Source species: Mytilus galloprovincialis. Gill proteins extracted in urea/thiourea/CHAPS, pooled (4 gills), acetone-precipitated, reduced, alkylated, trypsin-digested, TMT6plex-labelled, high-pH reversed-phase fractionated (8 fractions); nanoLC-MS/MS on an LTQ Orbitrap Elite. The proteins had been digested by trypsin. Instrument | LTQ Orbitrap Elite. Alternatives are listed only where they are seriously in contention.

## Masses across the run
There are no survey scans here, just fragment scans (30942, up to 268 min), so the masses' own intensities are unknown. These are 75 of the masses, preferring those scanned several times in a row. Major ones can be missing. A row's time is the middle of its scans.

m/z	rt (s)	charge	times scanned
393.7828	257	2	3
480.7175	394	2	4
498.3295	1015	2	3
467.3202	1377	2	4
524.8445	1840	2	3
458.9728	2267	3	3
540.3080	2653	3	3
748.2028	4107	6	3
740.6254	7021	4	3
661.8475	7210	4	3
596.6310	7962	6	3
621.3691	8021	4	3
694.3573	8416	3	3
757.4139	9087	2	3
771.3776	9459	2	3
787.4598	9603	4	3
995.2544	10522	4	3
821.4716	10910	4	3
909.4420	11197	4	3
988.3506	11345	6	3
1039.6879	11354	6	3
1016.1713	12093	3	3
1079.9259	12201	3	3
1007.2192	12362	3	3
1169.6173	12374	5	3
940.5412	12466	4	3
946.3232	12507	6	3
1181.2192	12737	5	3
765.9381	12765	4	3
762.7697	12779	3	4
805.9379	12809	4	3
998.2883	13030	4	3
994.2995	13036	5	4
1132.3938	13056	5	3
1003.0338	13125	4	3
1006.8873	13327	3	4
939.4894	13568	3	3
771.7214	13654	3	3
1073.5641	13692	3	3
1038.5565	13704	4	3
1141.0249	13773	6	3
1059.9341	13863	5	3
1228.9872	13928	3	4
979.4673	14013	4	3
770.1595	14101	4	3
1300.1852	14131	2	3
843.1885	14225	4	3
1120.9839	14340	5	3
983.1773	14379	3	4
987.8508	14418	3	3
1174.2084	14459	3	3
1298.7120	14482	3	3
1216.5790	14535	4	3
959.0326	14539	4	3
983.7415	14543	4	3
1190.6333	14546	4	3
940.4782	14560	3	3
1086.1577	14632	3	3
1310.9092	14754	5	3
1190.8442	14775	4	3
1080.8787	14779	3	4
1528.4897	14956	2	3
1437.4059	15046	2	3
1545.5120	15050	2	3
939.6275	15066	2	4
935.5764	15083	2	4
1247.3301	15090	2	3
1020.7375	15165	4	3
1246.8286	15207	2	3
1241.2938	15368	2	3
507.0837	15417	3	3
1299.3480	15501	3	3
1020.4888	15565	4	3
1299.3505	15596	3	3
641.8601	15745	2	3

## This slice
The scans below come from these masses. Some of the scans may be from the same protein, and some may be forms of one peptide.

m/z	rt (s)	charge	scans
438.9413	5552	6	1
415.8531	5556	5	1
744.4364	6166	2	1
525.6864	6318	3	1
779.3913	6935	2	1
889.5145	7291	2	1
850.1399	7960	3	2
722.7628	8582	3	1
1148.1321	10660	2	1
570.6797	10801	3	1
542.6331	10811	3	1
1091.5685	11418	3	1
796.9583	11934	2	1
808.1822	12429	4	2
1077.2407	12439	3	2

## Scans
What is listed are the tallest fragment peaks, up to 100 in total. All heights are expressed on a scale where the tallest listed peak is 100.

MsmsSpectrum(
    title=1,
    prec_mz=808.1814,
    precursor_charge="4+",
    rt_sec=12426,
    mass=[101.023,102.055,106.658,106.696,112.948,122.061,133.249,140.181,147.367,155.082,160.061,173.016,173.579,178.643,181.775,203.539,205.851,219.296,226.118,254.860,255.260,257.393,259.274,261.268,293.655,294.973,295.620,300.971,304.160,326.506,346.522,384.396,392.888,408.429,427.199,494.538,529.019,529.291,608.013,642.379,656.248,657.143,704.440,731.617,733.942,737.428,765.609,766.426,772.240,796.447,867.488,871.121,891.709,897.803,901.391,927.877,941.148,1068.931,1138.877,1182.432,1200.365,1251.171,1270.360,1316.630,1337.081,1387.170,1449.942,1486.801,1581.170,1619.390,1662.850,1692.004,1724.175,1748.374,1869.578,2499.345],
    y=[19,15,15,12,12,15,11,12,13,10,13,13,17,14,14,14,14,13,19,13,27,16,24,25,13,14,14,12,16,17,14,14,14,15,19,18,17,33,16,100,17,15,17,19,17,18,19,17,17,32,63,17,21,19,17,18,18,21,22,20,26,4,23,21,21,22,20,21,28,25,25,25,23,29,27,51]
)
Possible identities:
#1 (tmt)-ANNLPGAIC(cam)SLVQGGADIGTLMAK(tmt)DER (toss-up, 60%)
#2 something else (toss-up, 40%)
From: aldehyde dehydrogenase (NAD(+)) (MGAL_10B008825, A0A8B6G8I1), if the peptide is right
What each peak is: b4 642.379, b7 867.488, b3 529.291, b6 796.447, y14 1662.850, y2 304.160, immonium E 102.055

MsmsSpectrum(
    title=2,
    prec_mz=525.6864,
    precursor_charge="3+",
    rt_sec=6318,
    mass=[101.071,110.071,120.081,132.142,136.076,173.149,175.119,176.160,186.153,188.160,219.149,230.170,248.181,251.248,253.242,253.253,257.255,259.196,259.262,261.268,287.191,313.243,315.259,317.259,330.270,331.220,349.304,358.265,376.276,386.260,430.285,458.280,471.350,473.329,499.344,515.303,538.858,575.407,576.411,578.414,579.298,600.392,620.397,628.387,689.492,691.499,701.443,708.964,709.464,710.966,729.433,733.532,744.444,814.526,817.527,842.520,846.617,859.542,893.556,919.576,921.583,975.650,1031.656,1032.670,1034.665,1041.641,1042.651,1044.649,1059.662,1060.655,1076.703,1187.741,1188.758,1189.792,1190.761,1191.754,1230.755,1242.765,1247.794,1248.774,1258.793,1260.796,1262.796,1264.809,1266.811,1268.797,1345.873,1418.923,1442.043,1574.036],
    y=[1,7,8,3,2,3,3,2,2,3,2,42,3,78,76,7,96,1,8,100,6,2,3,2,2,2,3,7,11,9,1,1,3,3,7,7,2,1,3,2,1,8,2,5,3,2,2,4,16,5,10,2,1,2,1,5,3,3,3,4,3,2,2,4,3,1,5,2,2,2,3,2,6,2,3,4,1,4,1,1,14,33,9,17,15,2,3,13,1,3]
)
Possible identities:
#1 (tmt)-GVLTELK(tmt)K(tmt) (very likely, 90%)
From: phosphoenolpyruvate carboxykinase (GTP) (MGAL_10B018446, A0A8B6CG53)
What each peak is: tag ion 230.170, y1 376.276, b5 729.433, b2 386.260, b4 600.392, b3 499.344, a2 358.265, b1 287.191, b6 842.520, y3 846.617, a3 471.350, y5 1076.703, a5 701.443, y2 733.532, y6 1189.792, a6 814.526, y5++ 538.858, a1 259.196

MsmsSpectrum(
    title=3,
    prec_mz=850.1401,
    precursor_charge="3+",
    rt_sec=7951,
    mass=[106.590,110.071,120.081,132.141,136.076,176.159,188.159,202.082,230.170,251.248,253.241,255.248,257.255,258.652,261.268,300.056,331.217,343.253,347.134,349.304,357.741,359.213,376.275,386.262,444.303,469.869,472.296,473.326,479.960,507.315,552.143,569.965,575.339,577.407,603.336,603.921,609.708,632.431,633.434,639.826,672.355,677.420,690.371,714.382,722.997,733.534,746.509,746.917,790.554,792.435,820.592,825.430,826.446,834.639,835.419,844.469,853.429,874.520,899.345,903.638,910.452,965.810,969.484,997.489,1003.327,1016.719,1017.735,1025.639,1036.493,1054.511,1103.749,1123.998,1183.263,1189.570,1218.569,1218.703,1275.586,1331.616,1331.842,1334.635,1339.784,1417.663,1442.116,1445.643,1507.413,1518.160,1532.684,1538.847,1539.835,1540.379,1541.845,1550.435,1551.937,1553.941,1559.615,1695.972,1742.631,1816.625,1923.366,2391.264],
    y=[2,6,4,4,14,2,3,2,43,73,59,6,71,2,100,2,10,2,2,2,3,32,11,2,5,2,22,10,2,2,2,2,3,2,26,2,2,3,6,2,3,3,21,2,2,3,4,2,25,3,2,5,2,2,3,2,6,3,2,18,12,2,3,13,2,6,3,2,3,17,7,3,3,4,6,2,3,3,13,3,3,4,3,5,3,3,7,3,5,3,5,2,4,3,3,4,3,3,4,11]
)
Possible identities:
#1 (tmt)-EIMSYGSGYGGNSLLGK(tmt)K(tmt) (near certain, 99%)
From: phosphoenolpyruvate carboxykinase (GTP) (MGAL_10B018446, A0A8B6CG53)
What each peak is: tag ion 230.170, b1 359.213, b3 603.336, y3 790.554, b2 472.296, b4 690.371, y4 903.638, b8 1054.511, immonium Y 136.076, y9 1331.842, b7 997.489, b6 910.452, y1 376.275, a1 331.217, b13 1532.684, y6 1103.749, y5 1016.719, b5 853.429, a2 444.303, b12 1445.643, a12 1417.663, y13 1695.972, y11 1551.937, a3 575.339, b5-H2O 835.419, b8-H2O 1036.493, a7 969.484, b11 1331.616, y2 733.534, b4-H2O 672.355, precursor-NH3+++ 844.469, int(GSG) 202.082

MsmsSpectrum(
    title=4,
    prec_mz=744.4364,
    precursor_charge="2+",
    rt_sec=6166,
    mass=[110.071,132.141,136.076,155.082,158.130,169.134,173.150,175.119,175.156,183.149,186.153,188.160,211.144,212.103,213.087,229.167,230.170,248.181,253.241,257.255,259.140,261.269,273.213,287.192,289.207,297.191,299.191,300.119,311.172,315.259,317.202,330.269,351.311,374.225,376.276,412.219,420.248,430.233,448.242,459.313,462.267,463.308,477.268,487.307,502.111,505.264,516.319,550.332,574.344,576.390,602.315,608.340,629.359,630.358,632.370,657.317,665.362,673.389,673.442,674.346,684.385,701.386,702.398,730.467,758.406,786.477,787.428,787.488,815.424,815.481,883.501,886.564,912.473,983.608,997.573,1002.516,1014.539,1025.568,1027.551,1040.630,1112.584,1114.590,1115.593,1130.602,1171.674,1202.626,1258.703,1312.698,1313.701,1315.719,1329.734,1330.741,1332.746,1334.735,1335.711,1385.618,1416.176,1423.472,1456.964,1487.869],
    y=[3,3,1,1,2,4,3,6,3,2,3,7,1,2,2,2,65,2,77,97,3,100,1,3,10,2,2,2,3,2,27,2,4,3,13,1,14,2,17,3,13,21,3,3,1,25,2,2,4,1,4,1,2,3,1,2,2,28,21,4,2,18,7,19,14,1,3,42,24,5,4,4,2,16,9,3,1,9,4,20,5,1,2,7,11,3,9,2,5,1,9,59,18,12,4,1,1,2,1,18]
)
Possible identities:
#1 (tmt)-SMGPVGGPISK(tmt) (near certain, 99%)
From: phosphoenolpyruvate carboxykinase (GTP) (MGAL_10B018446, A0A8B6CG53)
What each peak is: tag ion 230.170, y6 787.488, a5 673.389, b1 317.202, b3 505.264, b7 815.424, y2 463.308, y4 673.442, y9 1040.630, y5 730.467, b5 701.386, precursor 1487.869, b2 448.242, y8 983.608, a2 420.248, b6 758.406, y1 376.276, y10 1171.674, a1 289.207, a9 997.573, b9 1025.568, y7 886.564, b4 602.315, a3 477.268, int(GPVG) 311.172, int(GGP) 212.103, b8 912.473, b2-H2O 430.233, y3 576.390

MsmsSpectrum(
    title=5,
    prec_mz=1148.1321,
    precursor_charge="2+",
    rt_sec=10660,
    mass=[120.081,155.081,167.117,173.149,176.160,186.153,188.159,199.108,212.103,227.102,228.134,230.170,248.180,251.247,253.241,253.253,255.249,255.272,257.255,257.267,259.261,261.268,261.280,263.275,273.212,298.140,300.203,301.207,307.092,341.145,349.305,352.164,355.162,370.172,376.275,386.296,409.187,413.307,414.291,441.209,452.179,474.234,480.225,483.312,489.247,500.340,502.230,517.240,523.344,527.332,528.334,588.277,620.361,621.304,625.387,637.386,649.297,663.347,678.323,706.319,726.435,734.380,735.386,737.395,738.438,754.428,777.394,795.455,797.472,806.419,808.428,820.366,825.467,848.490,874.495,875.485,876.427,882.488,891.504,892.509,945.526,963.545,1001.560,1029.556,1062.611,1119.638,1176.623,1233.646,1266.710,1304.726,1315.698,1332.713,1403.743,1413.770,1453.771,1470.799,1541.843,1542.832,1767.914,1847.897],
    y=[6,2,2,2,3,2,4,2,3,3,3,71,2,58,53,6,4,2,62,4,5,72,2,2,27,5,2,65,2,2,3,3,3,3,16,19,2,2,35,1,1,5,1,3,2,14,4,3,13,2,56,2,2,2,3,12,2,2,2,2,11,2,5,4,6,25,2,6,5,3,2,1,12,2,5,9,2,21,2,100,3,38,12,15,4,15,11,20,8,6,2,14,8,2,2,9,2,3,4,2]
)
Possible identities:
#1 (tmt)-AINPEAGFFGVAPGTNFK(tmt) (near certain, 99%)
From: phosphoenolpyruvate carboxykinase (GTP) (MGAL_10B018446, A0A8B6CG53)
What each peak is: y6 892.509, tag ion 230.170, b1 301.207, b3 528.334, y7 963.545, b2 414.291, a1 273.212, b5 754.428, b7 882.488, b10 1233.646, a2 386.296, y1 376.275, y9 1119.638, b8 1029.556, b11 1332.713, a3 500.340, y2 523.344, y3 637.386, b6 825.467, a8 1001.560, a5 726.435, b9 1176.623, y12 1470.799, y6-NH3 875.485, y10 1266.710, b12 1403.743, a11 1304.726, y5 795.455, y4 738.438, immonium F 120.081, int(PEA) 298.140, y6-H2O 874.495, a6 797.472, b5-NH3 737.395, y15 1767.914, y8 1062.611, int(PEAGF) 502.230, int(PE) 227.102, y7-H2O 945.526, int(PEAG) 355.162, int(NP) 212.103, int(GFF) 352.164, int(PGTNF) 517.240, b4 625.387, int(IN) 228.134, int(PGTN) 370.172, int(PEAGFF) 649.297, int(PE-CO) 199.108, int(NPE) 341.145, y3-NH3 620.361, y11 1413.770, int(GFFG) 409.187, y13 1541.843, int(PG) 155.081, y12-NH3 1453.771, b11-NH3 1315.698

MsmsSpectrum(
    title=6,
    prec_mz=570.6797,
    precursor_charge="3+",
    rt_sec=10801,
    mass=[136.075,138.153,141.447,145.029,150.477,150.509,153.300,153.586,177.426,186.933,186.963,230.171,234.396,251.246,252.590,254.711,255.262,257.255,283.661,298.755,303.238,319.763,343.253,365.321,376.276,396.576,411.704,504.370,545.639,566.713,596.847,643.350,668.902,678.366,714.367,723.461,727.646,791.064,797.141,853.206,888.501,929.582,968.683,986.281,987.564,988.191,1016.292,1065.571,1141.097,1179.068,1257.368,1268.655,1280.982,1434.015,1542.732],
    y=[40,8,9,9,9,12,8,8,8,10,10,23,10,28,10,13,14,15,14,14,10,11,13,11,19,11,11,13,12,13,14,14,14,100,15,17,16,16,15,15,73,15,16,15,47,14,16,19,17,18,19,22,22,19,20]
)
Possible identities:
#1 (tmt)-ETFAPIVYALK(tmt) (very likely, 90%)
From: aldehyde dehydrogenase (NAD(+)) (MGAL_10B008825, A0A8B6G8I1)
What each peak is: b4 678.366, b6 888.501, b7 987.564, immonium Y 136.075, tag ion 230.171, y1 376.276, y4 723.461

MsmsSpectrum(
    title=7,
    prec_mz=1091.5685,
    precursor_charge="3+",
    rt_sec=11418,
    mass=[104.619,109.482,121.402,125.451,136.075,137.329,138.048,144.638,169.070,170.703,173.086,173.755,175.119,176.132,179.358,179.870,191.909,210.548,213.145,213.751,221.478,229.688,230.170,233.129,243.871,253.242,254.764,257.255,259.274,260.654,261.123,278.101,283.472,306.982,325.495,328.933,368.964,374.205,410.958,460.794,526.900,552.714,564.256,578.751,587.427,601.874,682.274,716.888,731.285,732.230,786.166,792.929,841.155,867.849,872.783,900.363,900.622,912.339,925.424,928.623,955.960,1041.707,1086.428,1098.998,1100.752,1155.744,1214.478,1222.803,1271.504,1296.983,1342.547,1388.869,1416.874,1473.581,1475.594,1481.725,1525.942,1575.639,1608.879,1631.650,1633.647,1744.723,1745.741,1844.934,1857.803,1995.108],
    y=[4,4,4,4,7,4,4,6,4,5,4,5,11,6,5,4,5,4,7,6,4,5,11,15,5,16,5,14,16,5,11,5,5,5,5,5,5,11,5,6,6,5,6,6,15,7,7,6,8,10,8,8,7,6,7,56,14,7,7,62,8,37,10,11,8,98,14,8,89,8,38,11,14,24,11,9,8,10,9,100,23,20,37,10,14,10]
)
Possible identities:
#1 (tmt)-K(tmt)VIEINPYLLGTMAGGAADC(cam)SYWER (near certain, 99%)
From: Proteasome subunit beta (MGAL_10B088456, A0A8B6FB32)
What each peak is: y15 1631.650, b6 1155.744, y11 1271.504, b4 928.623, y6 900.363, y12 1342.547, b5 1041.707, y13 1473.581, y16 1744.723, b1 587.427, int(PY-CO) 233.129, y10 1214.478, a4 900.622, y17 1857.803, int(PY) 261.123, tag ion 230.170, int(PYL) 374.205, y1 175.119, y8 1086.428, immonium Y 136.075

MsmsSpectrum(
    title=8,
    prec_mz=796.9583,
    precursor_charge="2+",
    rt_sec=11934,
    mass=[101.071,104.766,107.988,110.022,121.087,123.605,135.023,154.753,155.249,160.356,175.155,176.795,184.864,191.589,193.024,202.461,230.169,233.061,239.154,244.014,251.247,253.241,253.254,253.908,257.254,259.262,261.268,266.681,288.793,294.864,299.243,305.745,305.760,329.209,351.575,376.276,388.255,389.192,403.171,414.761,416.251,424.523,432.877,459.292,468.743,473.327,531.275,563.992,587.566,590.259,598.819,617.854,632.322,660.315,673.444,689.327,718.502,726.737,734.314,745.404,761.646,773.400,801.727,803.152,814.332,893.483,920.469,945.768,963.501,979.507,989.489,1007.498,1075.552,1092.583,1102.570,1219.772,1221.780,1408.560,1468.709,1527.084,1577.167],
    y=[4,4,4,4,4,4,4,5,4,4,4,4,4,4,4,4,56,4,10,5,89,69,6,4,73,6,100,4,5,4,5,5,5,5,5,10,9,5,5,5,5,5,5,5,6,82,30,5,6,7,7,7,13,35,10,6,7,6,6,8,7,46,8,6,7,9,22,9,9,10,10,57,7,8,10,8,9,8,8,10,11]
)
Possible identities:
#1 (tmt)-WDELFSIPK(tmt) (near certain, 99%)
From: phosphoenolpyruvate carboxykinase (GTP) (MGAL_10B018446, A0A8B6CG53)
What each peak is: y2 473.327, b6 1007.498, tag ion 230.169, b4 773.400, b3 660.315, b2 531.275, b5 920.469, a3 632.322, y4 673.444, b7-H2O 1102.570, y1 376.276, a6 979.507, b6-H2O 989.489, a1 388.255, a4 745.404, b1 416.251

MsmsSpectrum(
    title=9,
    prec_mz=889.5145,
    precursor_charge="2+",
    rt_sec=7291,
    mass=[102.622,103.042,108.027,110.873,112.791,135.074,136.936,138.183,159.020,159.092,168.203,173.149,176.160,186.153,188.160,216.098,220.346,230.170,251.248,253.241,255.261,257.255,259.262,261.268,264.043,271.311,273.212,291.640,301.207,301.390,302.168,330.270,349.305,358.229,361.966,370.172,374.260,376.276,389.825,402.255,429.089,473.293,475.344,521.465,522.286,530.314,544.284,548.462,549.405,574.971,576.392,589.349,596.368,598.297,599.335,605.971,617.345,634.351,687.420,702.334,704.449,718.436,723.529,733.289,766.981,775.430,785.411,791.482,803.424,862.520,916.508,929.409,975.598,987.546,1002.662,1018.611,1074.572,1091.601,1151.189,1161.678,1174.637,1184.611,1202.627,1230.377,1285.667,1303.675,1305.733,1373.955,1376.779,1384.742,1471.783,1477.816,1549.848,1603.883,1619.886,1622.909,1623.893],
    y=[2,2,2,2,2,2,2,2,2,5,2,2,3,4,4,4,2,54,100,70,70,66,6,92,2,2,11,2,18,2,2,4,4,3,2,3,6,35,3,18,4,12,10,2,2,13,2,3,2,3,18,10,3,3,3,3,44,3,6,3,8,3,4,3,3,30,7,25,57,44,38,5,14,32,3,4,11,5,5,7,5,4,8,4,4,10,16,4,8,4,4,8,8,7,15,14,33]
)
Possible identities:
#1 (tmt)-ATAGSWIASQTVK(tmt) (near certain, 99%)
From: Proteasome subunit beta (MGAL_10B088456, A0A8B6FB32)
What each peak is: b6 803.424, tag ion 230.170, y6 862.520, b5 617.345, b7 916.508, y1 376.276, b8 987.546, a6 775.430, y5 791.482, b2 402.255, y3 576.392, b1 301.207, y10 1305.733, y7 975.598, b4 530.314, b3 473.293, a1 273.212, b9 1074.572, y2 475.344, b11 1303.675, a5 589.349, y12 1477.816, y11 1376.779, y4 704.449, b10 1202.627, y8 1161.678, b6-H2O 785.411, y4-NH3 687.420, a2 374.260, immonium W 159.092, a10 1174.637, b12-H2O 1384.742, int(SQ) 216.098, b11-H2O 1285.667, b5-H2O 599.335

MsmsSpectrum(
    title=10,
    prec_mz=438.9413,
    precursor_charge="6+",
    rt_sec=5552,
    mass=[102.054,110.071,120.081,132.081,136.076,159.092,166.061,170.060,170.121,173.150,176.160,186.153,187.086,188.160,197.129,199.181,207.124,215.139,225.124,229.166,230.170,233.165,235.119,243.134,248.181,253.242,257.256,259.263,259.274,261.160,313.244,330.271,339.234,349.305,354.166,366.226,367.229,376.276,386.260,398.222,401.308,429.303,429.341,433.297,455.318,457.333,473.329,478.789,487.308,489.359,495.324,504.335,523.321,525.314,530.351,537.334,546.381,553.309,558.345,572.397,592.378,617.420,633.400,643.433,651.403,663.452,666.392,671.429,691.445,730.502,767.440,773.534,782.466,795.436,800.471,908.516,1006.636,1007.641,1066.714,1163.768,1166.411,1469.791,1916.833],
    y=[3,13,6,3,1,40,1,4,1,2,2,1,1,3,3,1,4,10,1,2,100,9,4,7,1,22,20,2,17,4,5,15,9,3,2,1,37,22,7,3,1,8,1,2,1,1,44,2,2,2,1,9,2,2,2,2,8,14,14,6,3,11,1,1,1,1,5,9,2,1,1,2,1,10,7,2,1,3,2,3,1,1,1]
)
Possible identities:
#1 (tmt)-HWLELEAK(tmt)PHK(tmt)VPK(tmt) (near certain, 99%)
From: phosphoenolpyruvate carboxykinase (GTP) (MGAL_10B018446, A0A8B6CG53)
What each peak is: tag ion 230.170, y2 473.329, immonium W 159.092, b1 367.229, y1 376.276, int(EAK(tmt)) 558.345, b2 553.309, immonium H 110.071, b4 795.436, a1 339.234, int(LEAK(tmt)) 671.429, y3 572.397, b3 666.392, b4++ 398.222, immonium E 102.054, y6 1163.768, int(K(tmt)PH) 592.378, a2 525.314, int(PHK(tmt)V) 691.445, y5 1066.714, b5 908.516, y2-H2O 455.318, a4 767.440

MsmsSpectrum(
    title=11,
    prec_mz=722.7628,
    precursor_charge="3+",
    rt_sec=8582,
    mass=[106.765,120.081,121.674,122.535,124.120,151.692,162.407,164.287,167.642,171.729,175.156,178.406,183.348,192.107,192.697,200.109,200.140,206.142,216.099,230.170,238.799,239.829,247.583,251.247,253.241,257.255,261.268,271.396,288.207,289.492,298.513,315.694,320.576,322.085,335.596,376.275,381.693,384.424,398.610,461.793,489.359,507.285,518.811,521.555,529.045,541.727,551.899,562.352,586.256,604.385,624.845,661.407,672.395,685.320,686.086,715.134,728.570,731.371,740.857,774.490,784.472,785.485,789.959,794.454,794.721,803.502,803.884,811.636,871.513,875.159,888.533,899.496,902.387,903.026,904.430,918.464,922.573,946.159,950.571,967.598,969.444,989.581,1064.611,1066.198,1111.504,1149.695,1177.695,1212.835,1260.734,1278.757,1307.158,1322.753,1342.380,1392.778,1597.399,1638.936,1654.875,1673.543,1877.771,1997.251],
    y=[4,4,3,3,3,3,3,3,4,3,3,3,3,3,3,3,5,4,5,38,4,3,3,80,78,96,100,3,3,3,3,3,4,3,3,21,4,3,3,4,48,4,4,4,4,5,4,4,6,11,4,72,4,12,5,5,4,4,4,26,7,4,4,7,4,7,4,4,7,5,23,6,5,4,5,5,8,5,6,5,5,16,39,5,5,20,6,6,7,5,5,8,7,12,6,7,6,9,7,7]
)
Possible identities:
#1 (tmt)-K(tmt)ESFNLTNLGDLK(tmt) (near certain, 99%)
From: phosphoenolpyruvate carboxykinase (GTP) (MGAL_10B018446, A0A8B6CG53)
What each peak is: y4 661.407, y2 489.359, b5 1064.611, tag ion 230.170, y5 774.490, y6 888.533, y1 376.275, a6 1149.695, y7 989.581, b8 1392.778, y3 604.385, a4 922.573, b7-H2O 1260.734, b3 803.502, y6-NH3 871.513, b6 1177.695, b4 950.571, immonium F 120.081, b3-H2O 785.485

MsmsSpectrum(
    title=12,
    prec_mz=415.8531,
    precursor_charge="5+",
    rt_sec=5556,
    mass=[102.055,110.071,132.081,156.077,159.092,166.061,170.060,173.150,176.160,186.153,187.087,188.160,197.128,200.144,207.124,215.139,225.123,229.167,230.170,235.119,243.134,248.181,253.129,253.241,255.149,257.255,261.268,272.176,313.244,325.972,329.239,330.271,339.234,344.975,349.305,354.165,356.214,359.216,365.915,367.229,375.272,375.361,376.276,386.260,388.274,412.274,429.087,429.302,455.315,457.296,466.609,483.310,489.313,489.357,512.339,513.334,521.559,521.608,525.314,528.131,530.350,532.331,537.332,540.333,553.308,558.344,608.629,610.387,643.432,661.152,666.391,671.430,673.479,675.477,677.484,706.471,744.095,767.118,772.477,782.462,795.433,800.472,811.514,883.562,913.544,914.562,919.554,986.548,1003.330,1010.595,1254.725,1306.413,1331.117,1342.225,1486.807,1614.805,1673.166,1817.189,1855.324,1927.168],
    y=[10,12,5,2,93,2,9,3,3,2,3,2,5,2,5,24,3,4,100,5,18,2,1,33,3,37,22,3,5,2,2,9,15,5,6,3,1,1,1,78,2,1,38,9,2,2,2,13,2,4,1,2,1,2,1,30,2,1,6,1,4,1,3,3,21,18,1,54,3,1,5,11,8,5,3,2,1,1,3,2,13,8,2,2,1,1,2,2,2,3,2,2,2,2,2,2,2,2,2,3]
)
Compared with scan 10, the neutral mass is about 553.38 Da lighter. Shared peaks include scan 10's b1, b2, b3, b4 and y1. Moved by the same mass: that scan's y5 to 513.334 (y2 here), y6 to 610.387 (y3 here).
Possible identities:
#1 (tmt)-HWLELEAK(tmt)PHK(tmt) (near certain, 99%)
From: phosphoenolpyruvate carboxykinase (GTP) (MGAL_10B018446, A0A8B6CG53)
What each peak is: tag ion 230.170, immonium W 159.092, b1 367.229, y3 610.387, y1 376.276, y2 513.334, int(LE-CO) 215.139, b2 553.308, int(EAK(tmt)) 558.344, int(LE) 243.134, a1 339.234, b4 795.433, int(AK(tmt)) 429.302, immonium H 110.071, int(LEAK(tmt)) 671.430, immonium E 102.055, a2 525.314, b3 666.391, int(PH) 235.119, int(PH-CO) 207.124, int(LE-H2O) 225.123, int(EAK(tmt)-H2O) 540.333, int(K(tmt)P) 455.315

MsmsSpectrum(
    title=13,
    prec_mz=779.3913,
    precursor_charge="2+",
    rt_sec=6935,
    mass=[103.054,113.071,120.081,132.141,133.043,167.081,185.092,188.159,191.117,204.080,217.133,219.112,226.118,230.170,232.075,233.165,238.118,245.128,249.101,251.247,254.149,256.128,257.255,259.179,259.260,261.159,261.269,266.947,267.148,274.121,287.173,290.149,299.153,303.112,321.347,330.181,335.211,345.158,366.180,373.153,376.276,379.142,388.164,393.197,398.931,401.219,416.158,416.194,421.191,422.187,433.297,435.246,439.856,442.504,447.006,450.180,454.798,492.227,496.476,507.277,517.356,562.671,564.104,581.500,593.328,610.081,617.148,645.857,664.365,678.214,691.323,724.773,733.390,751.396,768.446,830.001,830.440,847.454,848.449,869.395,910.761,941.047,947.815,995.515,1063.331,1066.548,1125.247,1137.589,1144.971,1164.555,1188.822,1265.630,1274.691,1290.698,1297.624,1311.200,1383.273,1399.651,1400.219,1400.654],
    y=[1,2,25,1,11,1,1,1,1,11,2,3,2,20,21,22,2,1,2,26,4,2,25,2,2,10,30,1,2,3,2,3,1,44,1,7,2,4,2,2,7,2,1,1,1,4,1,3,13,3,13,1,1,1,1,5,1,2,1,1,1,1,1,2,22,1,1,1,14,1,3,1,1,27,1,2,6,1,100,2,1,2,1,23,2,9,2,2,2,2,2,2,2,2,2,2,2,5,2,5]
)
Possible identities:
#1 FIC(cam)AAFPSAC(cam)GK(tmt) (near certain, 99%)
From: phosphoenolpyruvate carboxykinase (GTP) (MGAL_10B018446, A0A8B6CG53)
What each peak is: y6 848.449, int(C(cam)AA) 303.112, y5 751.396, immonium F 120.081, y7 995.515, y3 593.328, a2 233.165, int(C(cam)A) 232.075, tag ion 230.170, y4 664.365, y2 433.297, b3 421.191, immonium C(cam) 133.043, int(C(cam)A-CO) 204.080, b2 261.159, y8 1066.548, y1 376.276, y6-H2O 830.440, int(C(cam)AAF) 450.180, int(IC(cam)A) 345.158, int(AF) 219.112, int(IC(cam)) 274.121, int(IC(cam)AA) 416.194, int(AAF) 290.149, b4 492.227, int(PSA) 256.128, y10 1297.624, y9 1137.589, int(PSA-H2O) 238.118, int(FP-CO) 217.133, int(FP) 245.128, int(AF-CO) 191.117, y5-H2O 733.390, int(PS) 185.092, int(PSAC(cam)) 416.158, a3 393.197, int(PS-H2O) 167.081

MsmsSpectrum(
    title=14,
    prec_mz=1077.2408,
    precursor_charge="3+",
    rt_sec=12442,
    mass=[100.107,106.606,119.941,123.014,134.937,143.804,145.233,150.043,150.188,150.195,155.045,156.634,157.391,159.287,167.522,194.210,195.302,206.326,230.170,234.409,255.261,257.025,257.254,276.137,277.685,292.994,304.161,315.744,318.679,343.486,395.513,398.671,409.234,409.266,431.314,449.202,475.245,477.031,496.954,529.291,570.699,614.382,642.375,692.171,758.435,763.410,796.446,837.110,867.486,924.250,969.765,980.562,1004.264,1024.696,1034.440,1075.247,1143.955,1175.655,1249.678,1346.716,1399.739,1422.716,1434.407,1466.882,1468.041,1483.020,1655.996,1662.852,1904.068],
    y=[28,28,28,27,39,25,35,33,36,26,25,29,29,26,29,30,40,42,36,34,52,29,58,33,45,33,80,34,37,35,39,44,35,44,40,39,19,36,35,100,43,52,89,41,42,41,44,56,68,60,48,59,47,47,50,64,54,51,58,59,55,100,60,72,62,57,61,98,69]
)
Possible identities:
#1 (tmt)-ANNLPGAIC(cam)SLVQGGADIGTLMAK(tmt)DER (very likely, 90%)
From: aldehyde dehydrogenase (NAD(+)) (MGAL_10B008825, A0A8B6G8I1)
What each peak is: b3 529.291, y14 1662.852, b4 642.375, y2 304.161, b7 867.486, b8 980.562, y9 1249.678, y25-NH3++ 1399.739, a4 614.382, b6 796.446, y4-H2O 758.435, tag ion 230.170

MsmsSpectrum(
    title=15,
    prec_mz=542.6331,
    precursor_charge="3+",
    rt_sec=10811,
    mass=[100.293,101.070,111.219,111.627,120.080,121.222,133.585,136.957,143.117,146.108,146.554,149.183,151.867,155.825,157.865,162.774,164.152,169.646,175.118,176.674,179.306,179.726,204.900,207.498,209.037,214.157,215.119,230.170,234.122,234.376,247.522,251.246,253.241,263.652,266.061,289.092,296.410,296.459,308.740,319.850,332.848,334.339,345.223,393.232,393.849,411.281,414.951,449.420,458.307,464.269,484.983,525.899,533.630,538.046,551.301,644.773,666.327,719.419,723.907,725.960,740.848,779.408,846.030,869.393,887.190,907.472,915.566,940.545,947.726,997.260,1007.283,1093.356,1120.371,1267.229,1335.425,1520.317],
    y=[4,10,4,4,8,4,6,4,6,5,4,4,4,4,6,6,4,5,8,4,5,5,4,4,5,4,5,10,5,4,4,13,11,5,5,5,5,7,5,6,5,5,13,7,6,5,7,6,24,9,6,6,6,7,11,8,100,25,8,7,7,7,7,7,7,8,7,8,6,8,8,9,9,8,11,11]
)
Possible identities:
#1 (tmt)-YASDLQNFLGIR (near certain, 99%)
From: B box-type domain-containing protein (MGAL_10B085314, A0A8B6GPE8)
What each peak is: b4 666.327, y6 719.419, y4 458.307, y3 345.223, b3 551.301, tag ion 230.170, immonium Q 101.070, b2 464.269, immonium F 120.080, b6 907.472, y1 175.118, b5 779.408, b1 393.232

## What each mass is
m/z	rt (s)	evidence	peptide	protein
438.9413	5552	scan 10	(tmt)-HWLELEAK(tmt)PHK(tmt)VPK(tmt)	phosphoenolpyruvate carboxykinase (GTP) (A0A8B6CG53)
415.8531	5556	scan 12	(tmt)-HWLELEAK(tmt)PHK(tmt)	phosphoenolpyruvate carboxykinase (GTP) (A0A8B6CG53)
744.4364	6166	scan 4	(tmt)-SMGPVGGPISK(tmt)	phosphoenolpyruvate carboxykinase (GTP) (A0A8B6CG53)
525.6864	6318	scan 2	(tmt)-GVLTELK(tmt)K(tmt)	phosphoenolpyruvate carboxykinase (GTP) (A0A8B6CG53)
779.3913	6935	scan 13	FIC(cam)AAFPSAC(cam)GK(tmt)	phosphoenolpyruvate carboxykinase (GTP) (A0A8B6CG53)
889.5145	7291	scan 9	(tmt)-ATAGSWIASQTVK(tmt)	Proteasome subunit beta (A0A8B6FB32)
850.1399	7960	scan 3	(tmt)-EIMSYGSGYGGNSLLGK(tmt)K(tmt)	phosphoenolpyruvate carboxykinase (GTP) (A0A8B6CG53)
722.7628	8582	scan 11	(tmt)-K(tmt)ESFNLTNLGDLK(tmt)	phosphoenolpyruvate carboxykinase (GTP) (A0A8B6CG53)
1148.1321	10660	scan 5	(tmt)-AINPEAGFFGVAPGTNFK(tmt)	phosphoenolpyruvate carboxykinase (GTP) (A0A8B6CG53)
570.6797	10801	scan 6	(tmt)-ETFAPIVYALK(tmt)	aldehyde dehydrogenase (NAD(+)) (A0A8B6G8I1)
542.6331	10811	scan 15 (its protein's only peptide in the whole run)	(tmt)-YASDLQNFLGIR	B box-type domain-containing protein (A0A8B6GPE8) (rests on one peptide)
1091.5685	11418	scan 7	(tmt)-K(tmt)VIEINPYLLGTMAGGAADC(cam)SYWER	Proteasome subunit beta (A0A8B6FB32)
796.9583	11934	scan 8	(tmt)-WDELFSIPK(tmt)	phosphoenolpyruvate carboxykinase (GTP) (A0A8B6CG53)
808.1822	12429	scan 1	(tmt)-ANNLPGAIC(cam)SLVQGGADIGTLMAK(tmt)DER (uncertain)	aldehyde dehydrogenase (NAD(+)) (A0A8B6G8I1), if the peptide is right
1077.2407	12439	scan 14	(tmt)-ANNLPGAIC(cam)SLVQGGADIGTLMAK(tmt)DER	aldehyde dehydrogenase (NAD(+)) (A0A8B6G8I1)

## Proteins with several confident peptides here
- Scans 2, 3, 4, 5, 8, 10, 11, 12 and 13: 9 peptides of phosphoenolpyruvate carboxykinase (GTP) (MGAL_10B018446, A0A8B6CG53). These scans cover residues 85-92, 167-177, 249-266, 302-313, 348-365, 519-532 and 584-605 of its 646 residues.
- Scans 6 and 14: 2 peptides of aldehyde dehydrogenase (NAD(+)) (MGAL_10B008825, A0A8B6G8I1). These scans cover residues 42-68 and 229-239 of its 274 residues. Scan 1 may belong here too.
- Scans 7 and 9: 2 peptides of Proteasome subunit beta (MGAL_10B088456, A0A8B6FB32). These scans cover residues 88-125 of its 275 residues.